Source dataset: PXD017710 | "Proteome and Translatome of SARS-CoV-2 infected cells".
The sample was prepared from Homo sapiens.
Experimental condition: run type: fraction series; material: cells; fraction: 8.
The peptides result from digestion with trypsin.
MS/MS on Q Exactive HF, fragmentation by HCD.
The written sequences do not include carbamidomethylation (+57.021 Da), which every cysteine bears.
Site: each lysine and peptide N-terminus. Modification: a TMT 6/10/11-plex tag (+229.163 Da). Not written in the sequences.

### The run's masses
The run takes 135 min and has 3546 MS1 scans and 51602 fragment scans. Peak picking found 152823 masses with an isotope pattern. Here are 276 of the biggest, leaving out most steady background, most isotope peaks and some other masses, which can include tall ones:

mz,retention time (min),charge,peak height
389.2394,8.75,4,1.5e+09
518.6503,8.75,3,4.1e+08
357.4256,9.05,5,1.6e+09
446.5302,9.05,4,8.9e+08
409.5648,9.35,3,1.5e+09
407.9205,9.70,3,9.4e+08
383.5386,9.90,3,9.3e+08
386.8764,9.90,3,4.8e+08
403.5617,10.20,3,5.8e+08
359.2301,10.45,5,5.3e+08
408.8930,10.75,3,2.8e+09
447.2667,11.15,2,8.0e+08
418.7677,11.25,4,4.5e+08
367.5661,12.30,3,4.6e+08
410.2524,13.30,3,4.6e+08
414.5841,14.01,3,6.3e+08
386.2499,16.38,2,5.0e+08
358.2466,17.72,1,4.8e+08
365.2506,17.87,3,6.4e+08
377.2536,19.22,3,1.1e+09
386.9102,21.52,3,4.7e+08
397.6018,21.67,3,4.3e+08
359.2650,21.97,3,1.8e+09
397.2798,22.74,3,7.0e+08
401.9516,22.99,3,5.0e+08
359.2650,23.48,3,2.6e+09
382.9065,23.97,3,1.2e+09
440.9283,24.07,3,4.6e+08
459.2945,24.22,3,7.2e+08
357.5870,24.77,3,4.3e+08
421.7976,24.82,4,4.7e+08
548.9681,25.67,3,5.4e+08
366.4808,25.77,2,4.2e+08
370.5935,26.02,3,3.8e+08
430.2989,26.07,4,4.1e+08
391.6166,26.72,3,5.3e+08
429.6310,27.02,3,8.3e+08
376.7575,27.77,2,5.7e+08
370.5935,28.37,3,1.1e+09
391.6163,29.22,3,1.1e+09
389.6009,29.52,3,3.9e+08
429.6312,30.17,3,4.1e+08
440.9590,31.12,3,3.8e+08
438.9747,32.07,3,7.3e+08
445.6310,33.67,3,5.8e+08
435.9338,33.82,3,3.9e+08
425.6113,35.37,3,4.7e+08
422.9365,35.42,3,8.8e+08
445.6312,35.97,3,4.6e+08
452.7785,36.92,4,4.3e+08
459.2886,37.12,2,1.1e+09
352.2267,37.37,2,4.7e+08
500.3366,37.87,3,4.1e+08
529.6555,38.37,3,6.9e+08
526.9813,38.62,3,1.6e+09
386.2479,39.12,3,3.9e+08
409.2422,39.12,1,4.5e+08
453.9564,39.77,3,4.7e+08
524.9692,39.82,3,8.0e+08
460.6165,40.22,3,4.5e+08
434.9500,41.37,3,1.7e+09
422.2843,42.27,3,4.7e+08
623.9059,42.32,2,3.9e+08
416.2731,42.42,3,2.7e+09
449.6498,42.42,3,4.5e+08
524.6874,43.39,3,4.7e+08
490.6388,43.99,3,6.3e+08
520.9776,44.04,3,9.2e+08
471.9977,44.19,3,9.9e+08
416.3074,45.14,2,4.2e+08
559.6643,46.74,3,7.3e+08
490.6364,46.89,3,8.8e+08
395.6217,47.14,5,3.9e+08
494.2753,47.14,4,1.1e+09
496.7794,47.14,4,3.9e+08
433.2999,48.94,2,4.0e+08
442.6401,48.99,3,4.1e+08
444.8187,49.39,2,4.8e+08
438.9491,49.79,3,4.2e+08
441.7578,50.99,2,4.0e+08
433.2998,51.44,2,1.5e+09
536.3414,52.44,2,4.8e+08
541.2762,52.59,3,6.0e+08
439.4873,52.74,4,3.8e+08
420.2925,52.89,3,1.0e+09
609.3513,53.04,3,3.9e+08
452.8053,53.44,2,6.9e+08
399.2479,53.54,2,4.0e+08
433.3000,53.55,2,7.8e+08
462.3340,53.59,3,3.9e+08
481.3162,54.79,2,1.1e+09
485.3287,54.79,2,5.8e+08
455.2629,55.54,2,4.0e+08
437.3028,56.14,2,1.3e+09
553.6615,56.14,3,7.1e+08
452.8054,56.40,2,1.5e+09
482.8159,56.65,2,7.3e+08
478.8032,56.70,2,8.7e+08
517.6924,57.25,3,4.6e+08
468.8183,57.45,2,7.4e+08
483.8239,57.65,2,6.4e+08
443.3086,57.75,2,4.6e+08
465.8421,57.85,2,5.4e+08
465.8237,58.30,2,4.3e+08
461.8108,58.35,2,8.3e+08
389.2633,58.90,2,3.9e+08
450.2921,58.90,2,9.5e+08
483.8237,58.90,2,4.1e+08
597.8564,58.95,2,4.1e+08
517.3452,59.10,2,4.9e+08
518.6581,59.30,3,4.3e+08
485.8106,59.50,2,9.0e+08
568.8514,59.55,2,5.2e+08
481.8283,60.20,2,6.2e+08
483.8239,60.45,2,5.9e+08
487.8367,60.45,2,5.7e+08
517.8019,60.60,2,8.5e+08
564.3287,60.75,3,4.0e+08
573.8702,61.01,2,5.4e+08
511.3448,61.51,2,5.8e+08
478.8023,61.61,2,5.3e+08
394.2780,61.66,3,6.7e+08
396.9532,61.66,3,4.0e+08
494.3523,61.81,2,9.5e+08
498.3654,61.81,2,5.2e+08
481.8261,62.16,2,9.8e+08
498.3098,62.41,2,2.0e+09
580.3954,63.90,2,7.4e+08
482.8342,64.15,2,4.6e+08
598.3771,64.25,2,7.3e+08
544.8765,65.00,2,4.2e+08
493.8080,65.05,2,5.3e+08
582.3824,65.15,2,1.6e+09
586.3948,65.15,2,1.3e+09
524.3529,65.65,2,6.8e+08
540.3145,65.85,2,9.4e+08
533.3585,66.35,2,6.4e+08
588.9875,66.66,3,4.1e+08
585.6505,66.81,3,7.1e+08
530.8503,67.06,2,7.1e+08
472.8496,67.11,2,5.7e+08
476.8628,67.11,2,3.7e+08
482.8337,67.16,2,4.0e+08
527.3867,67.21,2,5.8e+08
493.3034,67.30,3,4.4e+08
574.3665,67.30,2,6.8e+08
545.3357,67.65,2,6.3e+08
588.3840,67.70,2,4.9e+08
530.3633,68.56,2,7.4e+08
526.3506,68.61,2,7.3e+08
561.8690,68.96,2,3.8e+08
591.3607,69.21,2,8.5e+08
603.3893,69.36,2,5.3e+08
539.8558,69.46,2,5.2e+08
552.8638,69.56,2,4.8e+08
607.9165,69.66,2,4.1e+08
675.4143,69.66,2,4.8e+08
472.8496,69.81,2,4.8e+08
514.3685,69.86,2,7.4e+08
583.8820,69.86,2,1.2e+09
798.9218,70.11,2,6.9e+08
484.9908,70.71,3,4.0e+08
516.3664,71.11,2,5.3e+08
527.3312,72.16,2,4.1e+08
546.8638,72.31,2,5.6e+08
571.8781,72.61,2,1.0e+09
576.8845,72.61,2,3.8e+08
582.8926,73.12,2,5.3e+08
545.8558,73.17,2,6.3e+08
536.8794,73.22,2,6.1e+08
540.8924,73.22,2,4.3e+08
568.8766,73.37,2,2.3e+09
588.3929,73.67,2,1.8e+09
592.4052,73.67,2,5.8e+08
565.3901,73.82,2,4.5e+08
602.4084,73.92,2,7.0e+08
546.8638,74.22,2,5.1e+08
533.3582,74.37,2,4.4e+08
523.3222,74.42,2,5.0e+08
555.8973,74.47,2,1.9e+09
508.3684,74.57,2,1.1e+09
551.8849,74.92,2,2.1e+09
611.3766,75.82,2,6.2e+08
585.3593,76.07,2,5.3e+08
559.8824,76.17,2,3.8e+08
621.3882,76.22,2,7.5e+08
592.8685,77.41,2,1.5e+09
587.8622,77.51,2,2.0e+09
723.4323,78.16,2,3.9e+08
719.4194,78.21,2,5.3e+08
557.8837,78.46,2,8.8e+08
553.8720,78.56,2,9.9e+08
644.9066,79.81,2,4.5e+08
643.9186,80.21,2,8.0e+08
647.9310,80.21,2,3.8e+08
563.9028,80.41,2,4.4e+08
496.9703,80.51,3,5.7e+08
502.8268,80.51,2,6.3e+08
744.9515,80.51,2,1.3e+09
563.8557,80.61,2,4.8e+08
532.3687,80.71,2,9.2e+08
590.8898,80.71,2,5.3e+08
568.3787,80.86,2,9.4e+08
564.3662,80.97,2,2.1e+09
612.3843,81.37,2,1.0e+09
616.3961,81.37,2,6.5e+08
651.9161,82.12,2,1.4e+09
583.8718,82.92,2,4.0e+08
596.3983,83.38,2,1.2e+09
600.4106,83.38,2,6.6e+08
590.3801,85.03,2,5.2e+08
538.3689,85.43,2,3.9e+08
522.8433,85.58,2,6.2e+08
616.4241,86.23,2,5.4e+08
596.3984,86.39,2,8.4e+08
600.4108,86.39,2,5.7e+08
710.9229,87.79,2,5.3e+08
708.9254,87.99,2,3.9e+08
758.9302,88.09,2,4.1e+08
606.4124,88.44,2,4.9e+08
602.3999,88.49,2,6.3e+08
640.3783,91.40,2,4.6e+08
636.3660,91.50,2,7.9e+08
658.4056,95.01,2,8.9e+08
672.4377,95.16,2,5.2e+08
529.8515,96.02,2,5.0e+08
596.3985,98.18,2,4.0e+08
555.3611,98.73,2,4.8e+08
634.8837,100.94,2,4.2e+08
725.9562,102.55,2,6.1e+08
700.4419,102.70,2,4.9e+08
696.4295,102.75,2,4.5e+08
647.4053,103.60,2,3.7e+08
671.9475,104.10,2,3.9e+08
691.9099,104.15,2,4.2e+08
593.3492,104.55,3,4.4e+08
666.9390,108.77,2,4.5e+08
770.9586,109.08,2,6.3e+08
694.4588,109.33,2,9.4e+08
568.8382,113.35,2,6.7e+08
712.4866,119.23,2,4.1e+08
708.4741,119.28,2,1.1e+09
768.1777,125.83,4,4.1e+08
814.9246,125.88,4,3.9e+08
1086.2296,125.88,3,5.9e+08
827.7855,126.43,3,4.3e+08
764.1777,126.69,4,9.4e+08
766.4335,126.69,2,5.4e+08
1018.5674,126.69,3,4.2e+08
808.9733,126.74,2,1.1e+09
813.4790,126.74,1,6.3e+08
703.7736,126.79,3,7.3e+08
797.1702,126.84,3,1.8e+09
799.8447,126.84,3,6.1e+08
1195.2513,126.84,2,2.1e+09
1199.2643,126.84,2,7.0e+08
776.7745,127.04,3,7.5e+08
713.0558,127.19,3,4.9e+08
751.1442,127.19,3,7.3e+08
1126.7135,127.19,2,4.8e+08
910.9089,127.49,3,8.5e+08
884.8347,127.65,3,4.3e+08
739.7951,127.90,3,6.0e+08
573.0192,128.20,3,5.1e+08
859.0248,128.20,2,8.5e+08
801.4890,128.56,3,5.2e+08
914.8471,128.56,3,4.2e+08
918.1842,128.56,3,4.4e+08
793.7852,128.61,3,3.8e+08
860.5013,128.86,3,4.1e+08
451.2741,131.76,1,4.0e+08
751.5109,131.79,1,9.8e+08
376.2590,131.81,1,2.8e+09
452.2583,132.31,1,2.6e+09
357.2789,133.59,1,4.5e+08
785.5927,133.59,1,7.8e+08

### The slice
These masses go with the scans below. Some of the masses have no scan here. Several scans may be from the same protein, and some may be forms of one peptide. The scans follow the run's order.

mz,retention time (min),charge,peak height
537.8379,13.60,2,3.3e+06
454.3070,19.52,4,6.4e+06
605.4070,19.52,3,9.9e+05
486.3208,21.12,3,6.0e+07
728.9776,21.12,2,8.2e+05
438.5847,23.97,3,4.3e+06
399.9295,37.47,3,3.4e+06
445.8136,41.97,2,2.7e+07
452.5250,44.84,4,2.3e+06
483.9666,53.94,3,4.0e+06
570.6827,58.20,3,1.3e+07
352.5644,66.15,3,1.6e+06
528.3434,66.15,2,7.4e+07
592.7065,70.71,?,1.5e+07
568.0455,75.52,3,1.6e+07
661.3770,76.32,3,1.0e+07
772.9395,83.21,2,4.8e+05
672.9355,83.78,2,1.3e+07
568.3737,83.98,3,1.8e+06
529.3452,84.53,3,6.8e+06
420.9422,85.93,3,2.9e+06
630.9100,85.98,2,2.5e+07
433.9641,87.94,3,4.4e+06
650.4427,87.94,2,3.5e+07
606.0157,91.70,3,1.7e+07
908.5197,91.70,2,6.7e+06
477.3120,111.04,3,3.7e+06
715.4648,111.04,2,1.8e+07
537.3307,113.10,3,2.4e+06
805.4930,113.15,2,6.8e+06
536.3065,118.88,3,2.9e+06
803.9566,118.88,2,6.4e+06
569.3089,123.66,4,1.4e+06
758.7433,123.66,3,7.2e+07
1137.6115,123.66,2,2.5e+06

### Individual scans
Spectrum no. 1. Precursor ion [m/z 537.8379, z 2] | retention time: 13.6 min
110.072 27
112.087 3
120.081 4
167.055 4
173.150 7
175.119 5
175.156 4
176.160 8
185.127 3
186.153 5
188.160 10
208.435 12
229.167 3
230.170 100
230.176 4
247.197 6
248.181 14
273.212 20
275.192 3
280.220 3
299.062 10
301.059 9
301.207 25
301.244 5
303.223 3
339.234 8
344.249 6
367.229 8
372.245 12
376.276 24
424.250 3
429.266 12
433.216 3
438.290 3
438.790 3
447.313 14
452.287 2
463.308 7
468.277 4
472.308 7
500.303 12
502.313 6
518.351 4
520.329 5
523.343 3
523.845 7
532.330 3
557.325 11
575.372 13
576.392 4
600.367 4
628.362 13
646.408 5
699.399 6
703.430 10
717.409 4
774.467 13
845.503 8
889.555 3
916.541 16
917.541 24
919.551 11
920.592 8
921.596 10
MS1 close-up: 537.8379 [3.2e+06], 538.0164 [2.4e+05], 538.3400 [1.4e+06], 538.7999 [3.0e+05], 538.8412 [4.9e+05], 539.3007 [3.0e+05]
Potential peptides:
* AAGAGAAK 99%
Protein: Histone H1.5 (H1-5, P16401)
Peak labels:
y1 376.28
y2 447.31
y3 518.35
y4 575.37
y5 646.41
y6 703.43
y7 774.47
b1 301.21
b2 372.25
b3 429.27
b4 500.30
b5 557.33
b6 628.36
b7 699.40
a1 273.21
a2 344.25
a4 472.31
a6 600.37
cleaved tag 230.17

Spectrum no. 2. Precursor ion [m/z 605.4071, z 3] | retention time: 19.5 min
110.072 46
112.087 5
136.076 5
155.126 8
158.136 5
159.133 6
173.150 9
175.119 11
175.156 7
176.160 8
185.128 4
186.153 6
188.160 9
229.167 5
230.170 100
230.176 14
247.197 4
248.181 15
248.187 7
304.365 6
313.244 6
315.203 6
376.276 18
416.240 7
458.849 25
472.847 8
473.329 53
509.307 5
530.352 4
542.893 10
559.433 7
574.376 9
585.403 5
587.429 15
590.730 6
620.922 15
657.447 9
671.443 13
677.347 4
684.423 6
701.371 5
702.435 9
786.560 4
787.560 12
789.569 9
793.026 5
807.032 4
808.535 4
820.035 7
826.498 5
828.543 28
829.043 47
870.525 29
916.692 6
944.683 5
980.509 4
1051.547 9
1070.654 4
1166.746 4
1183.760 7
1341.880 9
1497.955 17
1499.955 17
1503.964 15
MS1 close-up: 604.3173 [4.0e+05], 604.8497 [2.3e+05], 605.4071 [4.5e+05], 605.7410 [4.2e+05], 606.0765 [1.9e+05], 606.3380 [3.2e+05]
Potential peptides:
* KKPAGATPK 99%
Protein: Histone H1.5 (H1-5, P16401)
Peak labels:
y1 376.28
y2 473.33
y3 574.38
y5 702.44
y7 870.53
b1 587.43
b2 944.68
b2 2+ 472.85
b5 2+ 585.40
b6 2+ 620.92
b7 1341.88
b7 2+ 671.44
y5-H2O 684.42
a1 559.43
a2 916.69
cleaved tag 230.17

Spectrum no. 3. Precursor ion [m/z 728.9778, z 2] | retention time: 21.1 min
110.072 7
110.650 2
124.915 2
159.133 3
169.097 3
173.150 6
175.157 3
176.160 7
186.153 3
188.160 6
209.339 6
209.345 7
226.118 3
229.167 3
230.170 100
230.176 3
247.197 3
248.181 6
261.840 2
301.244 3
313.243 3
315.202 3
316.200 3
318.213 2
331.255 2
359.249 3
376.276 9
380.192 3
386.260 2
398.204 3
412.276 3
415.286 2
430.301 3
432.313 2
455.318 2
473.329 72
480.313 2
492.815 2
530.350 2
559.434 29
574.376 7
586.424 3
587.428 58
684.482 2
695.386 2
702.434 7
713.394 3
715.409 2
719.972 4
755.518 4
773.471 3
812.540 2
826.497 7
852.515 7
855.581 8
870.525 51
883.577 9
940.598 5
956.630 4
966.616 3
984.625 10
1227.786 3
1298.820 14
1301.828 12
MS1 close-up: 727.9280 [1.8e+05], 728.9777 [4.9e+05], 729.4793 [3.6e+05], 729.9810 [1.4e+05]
Compared with scan 2, this peptide measures about 357.26 Da lighter. The peaks in common include scan 2's b1, y1, y2, y3, y5 and y7. Shifted by that mass, divided by the ion's charge: that scan's b7 to 984.63 (b6 here), b7 2+ to 492.82 (b6 2+ here).
Potential peptides:
* KPAGATPK 99%
Protein: Histone H1.5 (H1-5, P16401)
Peak labels:
y1 376.28
y2 473.33
y3 574.38
y5 702.43
y6 773.47
y7 870.53
b1 587.43
b2 684.48
b3 755.52
b4 812.54
b5 883.58
b6 984.63
b6 2+ 492.82
y1-NH3 359.25
y2-H2O 455.32
y7-H2O 852.52
b6-H2O 966.62
a1 559.43
a5 855.58
a6 956.63
parent-H2O 2+ 719.97
int. PA 169.10
int. PAG 226.12
int. PAGAT 398.20
cleaved tag 230.17

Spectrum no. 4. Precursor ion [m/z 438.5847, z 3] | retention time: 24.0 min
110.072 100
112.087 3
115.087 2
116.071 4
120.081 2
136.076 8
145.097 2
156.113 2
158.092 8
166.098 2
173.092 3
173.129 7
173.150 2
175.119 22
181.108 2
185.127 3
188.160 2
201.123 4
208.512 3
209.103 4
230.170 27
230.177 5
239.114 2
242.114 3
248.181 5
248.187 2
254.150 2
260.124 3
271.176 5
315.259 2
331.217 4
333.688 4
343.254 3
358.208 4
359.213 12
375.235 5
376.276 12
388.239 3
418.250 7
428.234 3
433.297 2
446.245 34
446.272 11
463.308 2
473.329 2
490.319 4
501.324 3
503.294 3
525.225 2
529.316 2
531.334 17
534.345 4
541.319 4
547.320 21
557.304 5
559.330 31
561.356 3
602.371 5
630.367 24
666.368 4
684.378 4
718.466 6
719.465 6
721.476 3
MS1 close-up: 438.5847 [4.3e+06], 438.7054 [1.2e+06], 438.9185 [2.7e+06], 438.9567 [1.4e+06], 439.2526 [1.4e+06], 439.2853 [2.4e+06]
Potential peptides:
* ESLAHTASLR 99%
Protein: TBC1 domain family member 2A (TBC1D2, Q9BYX2)
Peak labels:
y1 175.12
y3 375.24
y4 446.27
y5 547.32
y6 684.38
b1 359.21
b2 446.25
b3 559.33
b4 630.37
y1-NH3 158.09
y2-NH3 271.18
y3-NH3 358.21
y6-H2O 666.37
y6-H2O 2+ 333.69
b2-H2O 428.23
b3-H2O 541.32
a1 331.22
a2 418.25
a3 531.33
a4 602.37
int. TA-CO 145.10
int. TA 173.09
int. SL-CO 173.13
int. AH-CO 181.11
int. LA 185.13
int. SL 201.12
int. AH 209.10
int. HT 239.11
int. TAS-H2O 242.11
int. TAS 260.12
imm H 110.07
imm R-NH3 112.09
cleaved tag 230.17

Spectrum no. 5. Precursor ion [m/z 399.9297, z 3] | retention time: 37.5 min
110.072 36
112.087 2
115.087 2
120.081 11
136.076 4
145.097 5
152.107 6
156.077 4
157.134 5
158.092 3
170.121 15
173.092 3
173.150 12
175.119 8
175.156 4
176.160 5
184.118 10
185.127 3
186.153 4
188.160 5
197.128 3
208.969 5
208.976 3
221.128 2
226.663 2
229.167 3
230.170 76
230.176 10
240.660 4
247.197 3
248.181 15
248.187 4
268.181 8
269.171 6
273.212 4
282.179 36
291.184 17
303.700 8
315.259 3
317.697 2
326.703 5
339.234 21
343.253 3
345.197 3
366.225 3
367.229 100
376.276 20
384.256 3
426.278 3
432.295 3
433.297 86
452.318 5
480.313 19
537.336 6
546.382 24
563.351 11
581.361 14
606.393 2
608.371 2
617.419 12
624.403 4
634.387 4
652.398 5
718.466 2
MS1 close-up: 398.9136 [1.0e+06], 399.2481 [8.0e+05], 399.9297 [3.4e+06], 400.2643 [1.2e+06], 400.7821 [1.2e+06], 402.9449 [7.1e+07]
Potential peptides:
* HLTALGK 99%
Protein: Terminal uridylyltransferase 7 (TUT7, Q5VYS8)
Peak labels:
y1 376.28
y2 433.30
y3 546.38
y4 617.42
y5 718.47
b1 367.23
b1 2+ 184.12
b2 480.31
b2 2+ 240.66
b3 581.36
b3 2+ 291.18
b4 652.40
b4 2+ 326.70
b3-H2O 563.35
b3-H2O 2+ 282.18
b4-H2O 634.39
b4-H2O 2+ 317.70
a1 339.23
a2 452.32
a4 624.40
int. TA-CO 145.10
int. AL-CO 157.13
int. TA 173.09
int. AL 185.13
imm H 110.07
cleaved tag 230.17

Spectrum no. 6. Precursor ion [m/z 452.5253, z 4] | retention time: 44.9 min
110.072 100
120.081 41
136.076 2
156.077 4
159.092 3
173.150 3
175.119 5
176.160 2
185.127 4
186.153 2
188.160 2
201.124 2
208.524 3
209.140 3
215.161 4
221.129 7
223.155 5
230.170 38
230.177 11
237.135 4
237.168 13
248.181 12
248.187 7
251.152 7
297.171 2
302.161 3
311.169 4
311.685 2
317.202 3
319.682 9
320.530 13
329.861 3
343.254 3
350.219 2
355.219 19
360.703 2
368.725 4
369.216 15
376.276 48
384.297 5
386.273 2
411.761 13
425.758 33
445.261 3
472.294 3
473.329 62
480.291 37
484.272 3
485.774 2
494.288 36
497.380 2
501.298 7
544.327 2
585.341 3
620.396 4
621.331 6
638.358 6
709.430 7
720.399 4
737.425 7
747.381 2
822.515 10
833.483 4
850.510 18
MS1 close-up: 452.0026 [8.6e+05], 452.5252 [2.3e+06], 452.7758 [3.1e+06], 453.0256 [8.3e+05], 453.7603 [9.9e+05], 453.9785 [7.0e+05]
Potential peptides:
* RDHVLHVTFPK 99%
Protein: Poly(A)-specific ribonuclease PARN (PARN, O95453)
Peak labels:
y1 376.28
y2 473.33
y2 2+ 237.17
y3 620.40
b1 386.27
b2 501.30
b2 2+ 251.15
b3 638.36
b3 2+ 319.68
b4 737.43
b4 2+ 369.22
b5 850.51
b5 2+ 425.76
b6 2+ 494.29
b6 3+ 329.86
b2-NH3 484.27
b3-NH3 621.33
b3-NH3 2+ 311.17
b4-NH3 720.40
b4-NH3 2+ 360.70
b5-NH3 833.48
b6-NH3 2+ 485.77
b8-H2O 2+ 585.34
a4 709.43
a5 822.52
int. VT 201.12
int. HV-CO 209.14
int. HV 237.14
int. HVL 350.22
imm H 110.07
imm F 120.08
cleaved tag 230.17

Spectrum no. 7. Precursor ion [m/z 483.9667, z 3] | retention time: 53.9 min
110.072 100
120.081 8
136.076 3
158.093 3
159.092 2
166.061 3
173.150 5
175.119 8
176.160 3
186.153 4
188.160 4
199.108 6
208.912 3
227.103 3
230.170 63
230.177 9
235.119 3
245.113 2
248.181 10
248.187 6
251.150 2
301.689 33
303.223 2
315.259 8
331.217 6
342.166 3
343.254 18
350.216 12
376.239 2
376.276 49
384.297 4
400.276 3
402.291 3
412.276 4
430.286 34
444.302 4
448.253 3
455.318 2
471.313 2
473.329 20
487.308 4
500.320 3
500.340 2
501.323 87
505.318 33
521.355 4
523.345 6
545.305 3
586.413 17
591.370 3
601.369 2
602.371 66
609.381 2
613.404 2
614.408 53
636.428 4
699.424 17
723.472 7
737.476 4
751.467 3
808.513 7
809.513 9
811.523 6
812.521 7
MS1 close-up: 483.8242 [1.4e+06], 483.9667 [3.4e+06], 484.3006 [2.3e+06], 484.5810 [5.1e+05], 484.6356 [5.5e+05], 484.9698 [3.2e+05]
Potential peptides:
* LSALHPPEK 99%
Protein: Signal recognition particle receptor subunit alpha (SRPRA, P08240)
Peak labels:
y1 376.28
y2 505.32
y3 602.37
y3 2+ 301.69
y4 699.42
y4 2+ 350.22
b1 343.25
b2 430.29
b3 501.32
b4 614.41
b5 751.47
b5 2+ 376.24
y2-H2O 487.31
b2-H2O 412.28
a1 315.26
a2 402.29
a3 473.33
a4 586.41
a5 723.47
int. PE-CO 199.11
int. PE 227.10
int. HP 235.12
int. LH 251.15
imm H 110.07
cleaved tag 230.17

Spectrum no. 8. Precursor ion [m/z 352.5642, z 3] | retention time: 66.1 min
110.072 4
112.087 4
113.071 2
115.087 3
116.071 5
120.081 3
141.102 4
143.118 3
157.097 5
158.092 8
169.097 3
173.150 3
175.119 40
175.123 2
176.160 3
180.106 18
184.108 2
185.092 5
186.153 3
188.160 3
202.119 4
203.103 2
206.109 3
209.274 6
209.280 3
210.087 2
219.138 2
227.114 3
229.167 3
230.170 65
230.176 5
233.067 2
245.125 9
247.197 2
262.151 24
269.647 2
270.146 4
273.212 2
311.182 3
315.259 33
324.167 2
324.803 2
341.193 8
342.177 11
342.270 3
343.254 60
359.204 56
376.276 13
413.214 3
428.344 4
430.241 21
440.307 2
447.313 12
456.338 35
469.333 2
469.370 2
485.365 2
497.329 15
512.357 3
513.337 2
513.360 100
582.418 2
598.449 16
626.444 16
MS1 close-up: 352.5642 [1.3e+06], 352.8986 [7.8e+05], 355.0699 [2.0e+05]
Potential peptides:
* ILGLAPSR 99%
Protein: Calcium load-activated calcium channel (TMCO1, Q9UM00)
Peak labels:
y1 175.12
y2 262.15
y3 359.20
y3 2+ 180.11
y4 430.24
b1 343.25
b2 456.34
b3 513.36
b4 626.44
y1-NH3 158.09
y2-NH3 245.13
y3-H2O 341.19
y3-NH3 342.18
y4-NH3 413.21
a1 315.26
a2 428.34
a3 485.37
a4 598.45
int. AP-CO 141.10
int. PS-CO 157.10
int. AP 169.10
int. PS 185.09
imm R-NH3 112.09
cleaved tag 230.17

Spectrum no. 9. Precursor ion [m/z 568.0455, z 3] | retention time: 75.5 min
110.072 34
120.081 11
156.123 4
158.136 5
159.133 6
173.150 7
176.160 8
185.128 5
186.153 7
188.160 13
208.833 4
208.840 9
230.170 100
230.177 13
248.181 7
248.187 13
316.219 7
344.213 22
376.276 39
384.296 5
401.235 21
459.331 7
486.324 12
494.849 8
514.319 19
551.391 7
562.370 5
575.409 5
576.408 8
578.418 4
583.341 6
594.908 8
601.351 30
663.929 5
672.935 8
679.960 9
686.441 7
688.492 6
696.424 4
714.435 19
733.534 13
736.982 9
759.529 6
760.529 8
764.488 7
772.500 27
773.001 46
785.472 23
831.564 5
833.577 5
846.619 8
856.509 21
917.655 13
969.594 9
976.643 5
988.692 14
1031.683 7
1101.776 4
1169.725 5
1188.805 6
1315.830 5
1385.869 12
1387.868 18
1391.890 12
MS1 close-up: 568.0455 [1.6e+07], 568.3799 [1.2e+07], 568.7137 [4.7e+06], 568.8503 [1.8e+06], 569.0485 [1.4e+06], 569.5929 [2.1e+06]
Potential peptides:
* NGLSLAALKK 99%
Protein: Histone H1.5 (H1-5, P16401)
Peak labels:
y1 376.28
y2 733.53
y3 846.62
y4 917.66
y4 2+ 459.33
y5 988.69
y5 2+ 494.85
y6 1101.78
y6 2+ 551.39
y7 1188.81
y7 2+ 594.91
y9 2+ 679.96
b1 344.21
b2 401.24
b3 514.32
b4 601.35
b5 714.44
b6 785.47
b7 856.51
b8 969.59
b9 2+ 663.93
b4-H2O 583.34
b5-H2O 696.42
a1 316.22
a3 486.32
a5 686.44
parent-NH3 3+ 562.37
int. LA 185.13
cleaved tag 230.17

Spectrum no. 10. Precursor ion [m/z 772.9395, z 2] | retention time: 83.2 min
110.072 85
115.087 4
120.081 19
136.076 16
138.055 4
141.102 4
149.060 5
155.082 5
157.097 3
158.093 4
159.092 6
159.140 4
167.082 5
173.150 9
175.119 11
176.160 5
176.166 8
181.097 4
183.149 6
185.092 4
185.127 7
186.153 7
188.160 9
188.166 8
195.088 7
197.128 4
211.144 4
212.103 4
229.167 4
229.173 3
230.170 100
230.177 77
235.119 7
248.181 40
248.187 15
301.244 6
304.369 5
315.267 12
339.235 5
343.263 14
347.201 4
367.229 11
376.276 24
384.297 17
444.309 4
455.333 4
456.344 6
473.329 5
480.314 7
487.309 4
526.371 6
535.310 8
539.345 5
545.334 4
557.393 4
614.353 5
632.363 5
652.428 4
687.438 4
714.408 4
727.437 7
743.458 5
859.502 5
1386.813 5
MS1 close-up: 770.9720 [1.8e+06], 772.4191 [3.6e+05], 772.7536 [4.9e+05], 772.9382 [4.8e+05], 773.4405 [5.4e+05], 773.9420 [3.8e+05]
Potential peptides: unidentified

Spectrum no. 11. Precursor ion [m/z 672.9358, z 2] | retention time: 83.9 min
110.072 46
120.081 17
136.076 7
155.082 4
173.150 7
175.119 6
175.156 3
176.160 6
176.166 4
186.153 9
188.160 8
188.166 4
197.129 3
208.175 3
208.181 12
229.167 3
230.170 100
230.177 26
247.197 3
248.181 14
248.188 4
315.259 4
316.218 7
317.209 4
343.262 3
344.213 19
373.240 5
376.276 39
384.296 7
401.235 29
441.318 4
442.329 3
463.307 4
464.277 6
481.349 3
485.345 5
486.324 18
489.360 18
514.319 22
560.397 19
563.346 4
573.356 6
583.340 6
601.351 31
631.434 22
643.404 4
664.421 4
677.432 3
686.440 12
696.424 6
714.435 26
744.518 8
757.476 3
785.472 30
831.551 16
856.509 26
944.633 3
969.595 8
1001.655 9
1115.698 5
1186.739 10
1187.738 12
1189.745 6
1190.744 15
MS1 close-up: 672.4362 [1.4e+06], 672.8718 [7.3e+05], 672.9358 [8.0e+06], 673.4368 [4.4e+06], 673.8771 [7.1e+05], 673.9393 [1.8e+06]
Relative to scan 9, this peptide measures about 357.26 Da lighter. Shared peaks include that scan's b2, b3, b4, b5, b6, b7, b8 and y1. Shifted by that mass, divided by the ion's charge: scan 9's y3 to 489.36 (y2 here), y4 to 560.40 (y3 here), y5 to 631.43 (y4 here), y5 2+ to 316.22 (y4 2+ here), y6 to 744.52 (y5 here).
Potential peptides:
* NGLSLAALK 99%
Protein: Histone H1.5 (H1-5, P16401)
Peak labels:
y1 376.28
y2 489.36
y3 560.40
y4 631.43
y4 2+ 316.22
y5 744.52
y6 831.55
y7 944.63
y8 1001.66
b1 344.21
b2 401.24
b3 514.32
b4 601.35
b5 714.44
b6 785.47
b7 856.51
b8 969.60
b4-H2O 583.34
b5-H2O 696.42
a2 373.24
a3 486.32
a4 573.36
a5 686.44
a6 757.48
parent-NH3 2+ 664.42
cleaved tag 230.17

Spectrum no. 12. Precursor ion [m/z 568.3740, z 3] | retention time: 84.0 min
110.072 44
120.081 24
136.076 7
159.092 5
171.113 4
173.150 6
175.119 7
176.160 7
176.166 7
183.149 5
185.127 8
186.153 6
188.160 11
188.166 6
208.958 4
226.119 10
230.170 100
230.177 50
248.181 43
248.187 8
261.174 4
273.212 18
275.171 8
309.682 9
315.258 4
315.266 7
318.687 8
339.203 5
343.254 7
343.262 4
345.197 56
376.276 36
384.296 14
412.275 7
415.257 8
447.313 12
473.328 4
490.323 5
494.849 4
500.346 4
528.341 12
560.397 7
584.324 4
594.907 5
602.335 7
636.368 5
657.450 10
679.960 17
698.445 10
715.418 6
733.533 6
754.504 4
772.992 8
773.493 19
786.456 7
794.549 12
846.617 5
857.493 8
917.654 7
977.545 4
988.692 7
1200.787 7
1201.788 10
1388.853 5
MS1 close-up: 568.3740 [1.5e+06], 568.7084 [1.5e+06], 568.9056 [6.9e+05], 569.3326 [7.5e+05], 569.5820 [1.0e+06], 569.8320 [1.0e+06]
Against scan 9, the neutral mass is about 0.99 Da heavier. The peaks in common include that scan's y1, y2, y3, y4, y5, y5 2+, y7 2+ and y9 2+. Shifted by that mass: scan 9's b1 to 345.20, b4 to 602.34, b5 to 715.42, b6 to 786.46, b7 to 857.49.
Potential peptides:
* N[Deamidated]GLSLAALKK 99%
Protein: Histone H1.5 (H1-5, P16401)
Peak labels:
y1 376.28
y2 733.53
y3 846.62
y4 917.65
y5 988.69
y5 2+ 494.85
y7 2+ 594.91
y9 2+ 679.96
b1 345.20
b4 602.34
b5 715.42
b6 786.46
b7 857.49
b4-H2O 584.32
cleaved tag 230.17

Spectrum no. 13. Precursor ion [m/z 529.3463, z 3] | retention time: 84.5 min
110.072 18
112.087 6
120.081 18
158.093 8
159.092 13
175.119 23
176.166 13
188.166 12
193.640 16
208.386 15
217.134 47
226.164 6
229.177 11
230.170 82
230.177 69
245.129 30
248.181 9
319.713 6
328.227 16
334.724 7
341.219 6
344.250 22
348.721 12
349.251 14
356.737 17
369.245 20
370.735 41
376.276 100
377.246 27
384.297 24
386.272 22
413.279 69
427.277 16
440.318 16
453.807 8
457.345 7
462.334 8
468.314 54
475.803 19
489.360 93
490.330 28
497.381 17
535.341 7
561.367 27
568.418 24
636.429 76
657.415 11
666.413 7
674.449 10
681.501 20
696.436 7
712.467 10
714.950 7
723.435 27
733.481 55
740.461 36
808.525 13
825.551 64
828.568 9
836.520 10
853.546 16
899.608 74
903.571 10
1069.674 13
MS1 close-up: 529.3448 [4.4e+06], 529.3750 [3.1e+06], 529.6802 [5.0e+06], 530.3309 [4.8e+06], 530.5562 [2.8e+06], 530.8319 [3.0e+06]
Potential peptides:
* RVPTGLPFIK 99%
Protein: Protein-S-isoprenylcysteine O-methyltransferase (ICMT, O60725)
Peak labels:
y1 376.28
y2 489.36
y3 636.43
y4 733.48
b1 386.27
b1 2+ 193.64
b5 740.46
b5 2+ 370.74
b6 853.55
b6 2+ 427.28
b7 2+ 475.80
b2-NH3 468.31
b4-NH3 666.41
b5-NH3 723.44
b6-NH3 836.52
a2 457.35
a5 712.47
a6 825.55
imm R-NH3 112.09
imm F 120.08
cleaved tag 230.17

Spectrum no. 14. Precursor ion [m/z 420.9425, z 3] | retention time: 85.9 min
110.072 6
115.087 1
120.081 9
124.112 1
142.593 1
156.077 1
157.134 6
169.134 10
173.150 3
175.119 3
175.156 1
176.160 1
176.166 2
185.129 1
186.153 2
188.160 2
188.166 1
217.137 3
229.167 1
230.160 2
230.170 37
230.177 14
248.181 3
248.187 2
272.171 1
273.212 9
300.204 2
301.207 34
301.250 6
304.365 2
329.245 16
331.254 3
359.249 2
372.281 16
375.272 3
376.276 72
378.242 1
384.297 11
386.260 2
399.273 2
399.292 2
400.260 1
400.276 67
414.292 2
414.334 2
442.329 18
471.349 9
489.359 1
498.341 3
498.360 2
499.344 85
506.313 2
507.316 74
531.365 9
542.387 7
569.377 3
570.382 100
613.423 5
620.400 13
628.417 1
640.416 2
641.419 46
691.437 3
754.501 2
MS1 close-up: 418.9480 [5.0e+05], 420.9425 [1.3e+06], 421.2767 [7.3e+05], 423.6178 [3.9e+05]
Potential peptides:
* AVVAALMK 99%
Protein: Signal recognition particle receptor subunit alpha (SRPRA, P08240)
Peak labels:
y1 376.28
y2 507.32
y3 620.40
y4 691.44
b1 301.21
b2 400.28
b3 499.34
b4 570.38
b5 641.42
b6 754.50
y1-NH3 359.25
a1 273.21
a2 372.28
a3 471.35
a4 542.39
a5 613.42
int. AL-CO 157.13
int. AL 185.13
cleaved tag 230.17

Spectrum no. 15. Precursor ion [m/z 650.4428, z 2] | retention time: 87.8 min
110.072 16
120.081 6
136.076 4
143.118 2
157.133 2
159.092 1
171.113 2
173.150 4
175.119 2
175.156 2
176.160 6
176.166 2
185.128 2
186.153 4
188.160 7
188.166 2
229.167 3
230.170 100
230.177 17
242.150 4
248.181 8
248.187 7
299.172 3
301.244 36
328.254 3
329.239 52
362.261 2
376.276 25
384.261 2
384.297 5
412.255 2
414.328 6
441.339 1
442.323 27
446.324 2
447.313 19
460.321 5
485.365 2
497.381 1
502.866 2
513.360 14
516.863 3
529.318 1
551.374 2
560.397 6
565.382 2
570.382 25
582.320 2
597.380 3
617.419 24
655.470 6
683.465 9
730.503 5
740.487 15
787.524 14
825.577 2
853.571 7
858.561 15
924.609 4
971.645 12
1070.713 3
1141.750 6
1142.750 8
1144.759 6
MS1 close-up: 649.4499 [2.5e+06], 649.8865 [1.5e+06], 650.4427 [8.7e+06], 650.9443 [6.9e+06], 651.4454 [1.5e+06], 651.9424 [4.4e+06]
Potential peptides:
* VIAGIGLAK 99%
Protein: Isoform 4 of E3 ubiquitin-protein ligase NEDD4 (NEDD4, P46934-4)
Peak labels:
y1 376.28
y2 447.31
y3 560.40
y4 617.42
y5 730.50
y6 787.52
y7 858.56
y8 971.65
b1 329.24
b2 442.32
b3 513.36
b4 570.38
b5 683.47
b6 740.49
b7 853.57
b8 924.61
a1 301.24
a2 414.33
a3 485.37
a5 655.47
a7 825.58
int. GI-CO 143.12
int. IA-CO 157.13
int. GI 171.11
int. IA 185.13
int. IAG 242.15
int. AGIG 299.17
cleaved tag 230.17

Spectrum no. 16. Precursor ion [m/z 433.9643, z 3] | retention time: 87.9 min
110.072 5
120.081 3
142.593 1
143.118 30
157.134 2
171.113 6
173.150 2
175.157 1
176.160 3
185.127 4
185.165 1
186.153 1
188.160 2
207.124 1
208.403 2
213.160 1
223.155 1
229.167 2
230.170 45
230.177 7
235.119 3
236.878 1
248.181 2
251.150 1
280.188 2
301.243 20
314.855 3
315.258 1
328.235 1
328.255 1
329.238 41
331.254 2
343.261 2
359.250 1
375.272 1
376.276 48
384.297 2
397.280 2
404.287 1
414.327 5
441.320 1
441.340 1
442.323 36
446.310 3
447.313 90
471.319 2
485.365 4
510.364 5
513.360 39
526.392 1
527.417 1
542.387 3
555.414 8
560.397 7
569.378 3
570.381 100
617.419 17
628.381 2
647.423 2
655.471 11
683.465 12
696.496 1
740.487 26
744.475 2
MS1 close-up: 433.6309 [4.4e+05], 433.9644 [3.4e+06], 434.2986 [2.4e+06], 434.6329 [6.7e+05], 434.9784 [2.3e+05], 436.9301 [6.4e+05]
The same neutral mass as scan 15, in a different charge state and at about the same time. Recurring here: scan 15's b3, b4, b5, b6, y1, y2, y3 and y4.
Potential peptides:
* VIAGIGLAK 99%
Protein: Isoform 4 of E3 ubiquitin-protein ligase NEDD4 (NEDD4, P46934-4)
Peak labels:
y1 376.28
y2 447.31
y3 560.40
y4 617.42
b1 329.24
b2 442.32
b3 513.36
b4 570.38
b5 683.47
b6 740.49
y1-NH3 359.25
y3-H2O 542.39
a1 301.24
a2 414.33
a3 485.37
a5 655.47
int. GI-CO 143.12
int. IA-CO 157.13
int. GI 171.11
int. IA 185.13
cleaved tag 230.17

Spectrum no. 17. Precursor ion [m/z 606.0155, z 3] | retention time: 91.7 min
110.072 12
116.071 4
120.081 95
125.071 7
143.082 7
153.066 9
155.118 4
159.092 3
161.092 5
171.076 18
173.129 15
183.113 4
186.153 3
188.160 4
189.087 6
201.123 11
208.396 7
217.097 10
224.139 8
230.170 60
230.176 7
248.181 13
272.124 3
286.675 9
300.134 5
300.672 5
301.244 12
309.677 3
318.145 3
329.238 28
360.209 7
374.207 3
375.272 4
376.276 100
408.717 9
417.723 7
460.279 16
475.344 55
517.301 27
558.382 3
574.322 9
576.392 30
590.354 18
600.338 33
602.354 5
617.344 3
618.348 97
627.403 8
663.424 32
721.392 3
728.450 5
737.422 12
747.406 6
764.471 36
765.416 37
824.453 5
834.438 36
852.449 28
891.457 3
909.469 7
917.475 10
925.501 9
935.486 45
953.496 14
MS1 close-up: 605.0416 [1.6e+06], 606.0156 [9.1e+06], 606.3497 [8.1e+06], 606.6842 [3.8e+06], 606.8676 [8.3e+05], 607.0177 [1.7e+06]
Potential peptides:
* VMGTFSTVTSTVK 99%
Protein: Signal recognition particle receptor subunit alpha (SRPRA, P08240)
Peak labels:
y1 376.28
y2 475.34
y3 576.39
y4 663.42
y5 764.47
b1 329.24
b2 460.28
b3 517.30
b4 618.35
b5 765.42
b6 852.45
b7 953.50
y3-H2O 558.38
b5-H2O 747.41
b6-H2O 834.44
b7-H2O 935.49
a1 301.24
a4 590.35
a5 737.42
a6 824.45
a7 925.50
parent-NH3 3+ 600.34
int. ST-CO 161.09
int. ST-H2O 171.08
int. TV-CO 173.13
int. TV-H2O 183.11
int. ST 189.09
int. TV 201.12
imm F 120.08
cleaved tag 230.17

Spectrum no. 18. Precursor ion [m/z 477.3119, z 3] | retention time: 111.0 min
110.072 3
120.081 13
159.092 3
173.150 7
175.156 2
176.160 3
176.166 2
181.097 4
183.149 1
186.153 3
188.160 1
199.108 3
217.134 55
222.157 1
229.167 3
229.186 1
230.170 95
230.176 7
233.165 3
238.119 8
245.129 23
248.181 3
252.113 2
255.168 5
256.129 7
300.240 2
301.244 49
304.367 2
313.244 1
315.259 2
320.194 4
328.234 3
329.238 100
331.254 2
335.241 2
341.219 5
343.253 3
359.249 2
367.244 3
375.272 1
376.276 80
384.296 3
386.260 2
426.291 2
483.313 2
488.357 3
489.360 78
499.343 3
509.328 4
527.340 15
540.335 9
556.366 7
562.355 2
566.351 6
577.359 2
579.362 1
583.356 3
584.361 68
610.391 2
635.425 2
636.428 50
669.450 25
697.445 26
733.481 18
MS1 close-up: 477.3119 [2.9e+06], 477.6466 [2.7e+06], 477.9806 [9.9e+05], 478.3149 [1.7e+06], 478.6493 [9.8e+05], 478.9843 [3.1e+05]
Relative to scan 13, this peptide measures about 156.10 Da lighter. Shared peaks include scan 13's y1, y2, y3 and y4. Shifted by that mass: that scan's b5 to 584.36 (b4 here), b6 to 697.45 (b5 here).
Potential peptides:
* VPTGLPFIK 99%
Protein: Protein-S-isoprenylcysteine O-methyltransferase (ICMT, O60725)
Peak labels:
y1 376.28
y2 489.36
y3 636.43
y4 733.48
y4 2+ 367.24
b1 329.24
b2 426.29
b3 527.34
b4 584.36
b5 697.45
y1-NH3 359.25
b3-H2O 509.33
b4-H2O 566.35
a1 301.24
a3 499.34
a4 556.37
a5 669.45
int. PT-H2O 181.10
int. PT 199.11
int. PF-CO 217.13
int. PTG-H2O 238.12
int. PF 245.13
int. PTG 256.13
imm F 120.08
cleaved tag 230.17

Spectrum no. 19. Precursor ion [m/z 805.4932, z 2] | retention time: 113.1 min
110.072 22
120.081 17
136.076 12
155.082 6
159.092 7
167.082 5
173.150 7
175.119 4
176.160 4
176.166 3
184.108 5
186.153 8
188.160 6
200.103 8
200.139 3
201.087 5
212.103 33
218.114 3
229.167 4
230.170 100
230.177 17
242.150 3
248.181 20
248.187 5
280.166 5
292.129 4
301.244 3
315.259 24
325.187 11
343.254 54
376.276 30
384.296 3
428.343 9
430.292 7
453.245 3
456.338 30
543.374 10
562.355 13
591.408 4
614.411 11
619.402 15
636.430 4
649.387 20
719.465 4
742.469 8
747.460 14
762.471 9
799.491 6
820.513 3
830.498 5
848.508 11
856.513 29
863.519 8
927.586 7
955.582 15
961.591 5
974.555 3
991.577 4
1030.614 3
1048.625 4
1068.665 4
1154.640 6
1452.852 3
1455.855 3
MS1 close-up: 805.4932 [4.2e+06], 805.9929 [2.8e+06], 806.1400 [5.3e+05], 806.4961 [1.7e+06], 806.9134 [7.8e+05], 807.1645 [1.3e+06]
Potential peptides:
* LIYQTLSWK 99%
Protein: Poly(A)-specific ribonuclease PARN (PARN, O95453)
Peak labels:
y1 376.28
y2 562.36
y3 649.39
y4 762.47
y5 863.52
y6 991.58
y7 1154.64
b1 343.25
b2 456.34
b3 619.40
b4 747.46
b5 848.51
b6 961.59
b7 1048.63
y6-NH3 974.56
b5-H2O 830.50
b7-H2O 1030.61
a1 315.26
a2 428.34
a3 591.41
a4 719.47
a5 820.51
imm Y 136.08
imm W 159.09
cleaved tag 230.17

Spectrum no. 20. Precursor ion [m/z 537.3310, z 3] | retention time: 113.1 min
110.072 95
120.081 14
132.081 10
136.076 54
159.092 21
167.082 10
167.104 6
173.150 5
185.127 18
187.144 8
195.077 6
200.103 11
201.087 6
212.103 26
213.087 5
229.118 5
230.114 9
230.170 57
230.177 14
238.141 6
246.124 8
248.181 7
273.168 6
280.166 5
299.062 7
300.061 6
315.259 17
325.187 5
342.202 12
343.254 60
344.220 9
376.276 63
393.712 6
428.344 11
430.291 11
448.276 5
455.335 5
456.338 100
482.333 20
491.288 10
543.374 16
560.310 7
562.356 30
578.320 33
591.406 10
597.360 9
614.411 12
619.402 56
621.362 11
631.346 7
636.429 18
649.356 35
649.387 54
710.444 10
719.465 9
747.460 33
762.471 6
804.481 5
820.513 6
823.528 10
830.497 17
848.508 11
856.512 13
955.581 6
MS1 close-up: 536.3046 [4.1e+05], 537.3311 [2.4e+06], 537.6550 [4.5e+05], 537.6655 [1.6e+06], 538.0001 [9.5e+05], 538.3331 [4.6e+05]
The same neutral mass as scan 19, in a different charge state and at about the same time. The peaks in common include that scan's b2, b3, b4, b5, y1, y2, y3 and y4.
Potential peptides:
* LIYQTLSWK 99%
Protein: Poly(A)-specific ribonuclease PARN (PARN, O95453)
Peak labels:
y1 376.28
y2 562.36
y3 649.39
y4 762.47
b1 343.25
b2 456.34
b3 619.40
b4 747.46
b5 848.51
y2-NH3 2+ 273.17
b5-H2O 830.50
a1 315.26
a2 428.34
a3 591.41
a4 719.47
a5 820.51
int. QT-H2O 212.10
int. QT 230.11
imm Y 136.08
imm W 159.09
cleaved tag 230.17

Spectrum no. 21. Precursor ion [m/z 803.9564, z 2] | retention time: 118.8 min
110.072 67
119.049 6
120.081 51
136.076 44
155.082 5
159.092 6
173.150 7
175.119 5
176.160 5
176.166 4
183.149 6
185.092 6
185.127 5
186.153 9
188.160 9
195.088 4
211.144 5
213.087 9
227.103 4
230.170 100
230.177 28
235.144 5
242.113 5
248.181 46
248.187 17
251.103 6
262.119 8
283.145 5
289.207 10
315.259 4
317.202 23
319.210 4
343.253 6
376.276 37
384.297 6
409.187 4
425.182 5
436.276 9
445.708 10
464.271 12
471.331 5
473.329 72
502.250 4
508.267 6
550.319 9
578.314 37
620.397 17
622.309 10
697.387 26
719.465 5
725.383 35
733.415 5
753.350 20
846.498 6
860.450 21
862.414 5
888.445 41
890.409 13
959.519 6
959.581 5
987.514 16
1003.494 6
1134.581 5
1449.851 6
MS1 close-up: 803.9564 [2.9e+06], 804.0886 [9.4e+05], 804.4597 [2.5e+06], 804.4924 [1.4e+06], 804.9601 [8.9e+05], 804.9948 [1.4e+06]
Potential peptides:
* SFNFYVFPK 99%
Protein: Poly(A)-specific ribonuclease PARN (PARN, O95453)
Peak labels:
y1 376.28
y2 473.33
y3 620.40
y4 719.47
b1 317.20
b2 464.27
b3 578.31
b4 725.38
b5 888.45
b6 987.51
b7 1134.58
a1 289.21
a2 436.28
a3 550.32
a4 697.39
a5 860.45
a6 959.52
int. FN 262.12
int. FNF 409.19
int. NFY 425.18
imm F 120.08
imm Y 136.08
cleaved tag 230.17

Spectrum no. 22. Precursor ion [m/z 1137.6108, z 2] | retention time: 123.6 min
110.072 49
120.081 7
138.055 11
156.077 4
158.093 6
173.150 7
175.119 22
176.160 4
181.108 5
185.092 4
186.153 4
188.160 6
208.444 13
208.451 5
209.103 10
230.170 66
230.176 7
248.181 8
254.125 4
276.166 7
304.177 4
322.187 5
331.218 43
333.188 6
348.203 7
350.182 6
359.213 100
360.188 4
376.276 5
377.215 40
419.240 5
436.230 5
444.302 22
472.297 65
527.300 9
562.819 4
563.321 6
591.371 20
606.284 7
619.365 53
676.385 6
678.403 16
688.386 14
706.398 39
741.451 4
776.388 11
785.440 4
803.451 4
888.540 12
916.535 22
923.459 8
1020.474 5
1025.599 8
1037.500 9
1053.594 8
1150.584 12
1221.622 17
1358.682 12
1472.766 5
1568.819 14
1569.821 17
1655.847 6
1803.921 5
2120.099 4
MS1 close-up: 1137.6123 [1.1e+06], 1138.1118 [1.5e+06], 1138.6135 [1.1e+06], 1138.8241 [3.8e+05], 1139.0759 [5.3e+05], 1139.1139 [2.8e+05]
Potential peptides:
* ELFSPLHALNFGIGGDTTR 99%
Protein: Platelet-activating factor acetylhydrolase IB subunit alpha2 (PAFAH1B2, P68402)
Peak labels:
y1 175.12
y2 276.17
y3 377.22
y6 606.28
y8 776.39
y9 923.46
y10 1037.50
y11 1150.58
y12 1221.62
y13 1358.68
y15 1568.82
y16 1655.85
b1 359.21
b2 472.30
b3 619.37
b4 706.40
b5 803.45
b6 916.54
b7 1053.59
b10 2+ 676.39
y1-NH3 158.09
y3-NH3 360.19
y10-NH3 1020.47
b4-H2O 688.39
b5-H2O 785.44
a1 331.22
a2 444.30
a3 591.37
a4 678.40
a6 888.54
a7 1025.60
int. HA-CO 181.11
int. SP 185.09
int. HA 209.10
int. LHA 322.19
int. PLH 348.20
int. PLHA 419.24
int. HALN 436.23
imm H 110.07
imm F 120.08
cleaved tag 230.17
y15 isotope 1569.82

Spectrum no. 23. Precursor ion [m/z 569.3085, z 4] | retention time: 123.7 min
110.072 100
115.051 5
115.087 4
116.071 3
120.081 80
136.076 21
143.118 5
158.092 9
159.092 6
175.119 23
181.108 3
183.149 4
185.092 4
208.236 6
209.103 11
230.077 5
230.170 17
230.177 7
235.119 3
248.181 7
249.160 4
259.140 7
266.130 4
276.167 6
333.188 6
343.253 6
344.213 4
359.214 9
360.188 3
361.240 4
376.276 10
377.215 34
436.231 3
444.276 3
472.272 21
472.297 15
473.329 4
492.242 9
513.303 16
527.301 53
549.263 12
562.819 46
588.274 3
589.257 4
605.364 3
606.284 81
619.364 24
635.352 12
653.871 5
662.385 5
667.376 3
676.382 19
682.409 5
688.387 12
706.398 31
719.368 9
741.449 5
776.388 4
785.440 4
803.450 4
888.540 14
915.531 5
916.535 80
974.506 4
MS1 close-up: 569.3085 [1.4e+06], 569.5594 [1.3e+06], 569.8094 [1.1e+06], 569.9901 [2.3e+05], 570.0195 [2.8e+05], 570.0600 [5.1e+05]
The same neutral mass as scan 22, in a different charge state and at about the same time. Recurring here: that scan's b5, b6, b10 2+, y1, y2, y3, y6 and y8.
Potential peptides:
* ELFSPLHALNFGIGGDTTR 99%
Protein: Platelet-activating factor acetylhydrolase IB subunit alpha2 (PAFAH1B2, P68402)
Peak labels:
y1 175.12
y2 276.17
y3 377.22
y4 492.24
y5 549.26
y6 606.28
y7 719.37
y7 2+ 360.19
y8 776.39
b1 359.21
b2 472.30
b3 619.36
b4 706.40
b5 803.45
b6 916.54
b7 2+ 527.30
b8 2+ 562.82
b10 2+ 676.38
y1-NH3 158.09
y2-NH3 259.14
y5-H2O 2+ 266.13
y6-H2O 588.27
y6-NH3 589.26
b4-H2O 688.39
b5-H2O 785.44
b10-H2O 2+ 667.38
a6 888.54
int. GG 115.05
int. HA-CO 181.11
int. SP 185.09
int. HA 209.10
int. GGD 230.08
int. HALN 436.23
imm H 110.07
imm F 120.08
cleaved tag 230.17

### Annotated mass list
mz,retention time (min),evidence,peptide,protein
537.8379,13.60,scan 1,AAGAGAAK,H1-5
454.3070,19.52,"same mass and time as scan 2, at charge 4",KKPAGATPK,H1-5
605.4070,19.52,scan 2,KKPAGATPK,H1-5
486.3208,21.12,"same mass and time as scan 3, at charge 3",KPAGATPK,H1-5
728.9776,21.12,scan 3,KPAGATPK,H1-5
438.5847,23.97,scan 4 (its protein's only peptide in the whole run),ESLAHTASLR,TBC1D2 (rests on one peptide)
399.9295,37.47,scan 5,HLTALGK,TUT7
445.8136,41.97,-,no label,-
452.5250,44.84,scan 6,RDHVLHVTFPK,PARN
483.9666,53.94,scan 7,LSALHPPEK,SRPRA
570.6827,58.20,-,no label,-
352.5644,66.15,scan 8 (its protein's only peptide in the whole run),ILGLAPSR,TMCO1 (rests on one peptide)
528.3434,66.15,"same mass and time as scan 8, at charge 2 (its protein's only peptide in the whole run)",ILGLAPSR,TMCO1 (rests on one peptide)
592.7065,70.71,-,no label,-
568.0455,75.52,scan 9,NGLSLAALKK,H1-5
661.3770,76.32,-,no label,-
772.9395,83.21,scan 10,no label,-
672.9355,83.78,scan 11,NGLSLAALK,H1-5
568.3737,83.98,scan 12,N[Deamidated]GLSLAALKK,H1-5
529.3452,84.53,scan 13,RVPTGLPFIK,ICMT
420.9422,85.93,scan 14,AVVAALMK,SRPRA
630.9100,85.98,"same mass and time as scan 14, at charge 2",AVVAALMK,SRPRA
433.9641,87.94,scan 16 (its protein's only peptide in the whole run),VIAGIGLAK,NEDD4 (rests on one peptide)
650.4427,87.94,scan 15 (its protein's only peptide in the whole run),VIAGIGLAK,NEDD4 (rests on one peptide)
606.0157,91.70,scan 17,VMGTFSTVTSTVK,SRPRA
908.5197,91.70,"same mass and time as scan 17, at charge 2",VMGTFSTVTSTVK,SRPRA
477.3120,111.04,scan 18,VPTGLPFIK,ICMT
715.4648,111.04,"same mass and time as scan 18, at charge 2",VPTGLPFIK,ICMT
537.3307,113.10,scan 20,LIYQTLSWK,PARN
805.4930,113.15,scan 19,LIYQTLSWK,PARN
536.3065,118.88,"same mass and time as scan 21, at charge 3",SFNFYVFPK,PARN
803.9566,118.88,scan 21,SFNFYVFPK,PARN
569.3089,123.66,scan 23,ELFSPLHALNFGIGGDTTR,PAFAH1B2
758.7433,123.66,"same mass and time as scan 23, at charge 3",ELFSPLHALNFGIGGDTTR,PAFAH1B2
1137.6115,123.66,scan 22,ELFSPLHALNFGIGGDTTR,PAFAH1B2

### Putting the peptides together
- Scans 1, 2, 3, 9, 11 and 12: 5 peptides of Histone H1.5 (H1-5, P16401). These scans cover residues 28-35, 58-67 and 132-140 of its 226 residues.
- Scans 6, 19, 20 and 21: 3 peptides of Poly(A)-specific ribonuclease PARN (PARN, O95453). These scans cover residues 87-95, 212-220 and 444-454 of its 639 residues.
- Scans 7, 14 and 17: 3 peptides of Signal recognition particle receptor subunit alpha (SRPRA, P08240). These scans cover residues 374-386, 472-480 and 630-637 of its 638 residues.
- Scans 13 and 18: 2 peptides of Protein-S-isoprenylcysteine O-methyltransferase (ICMT, O60725). These scans cover residues 269-278 of its 284 residues.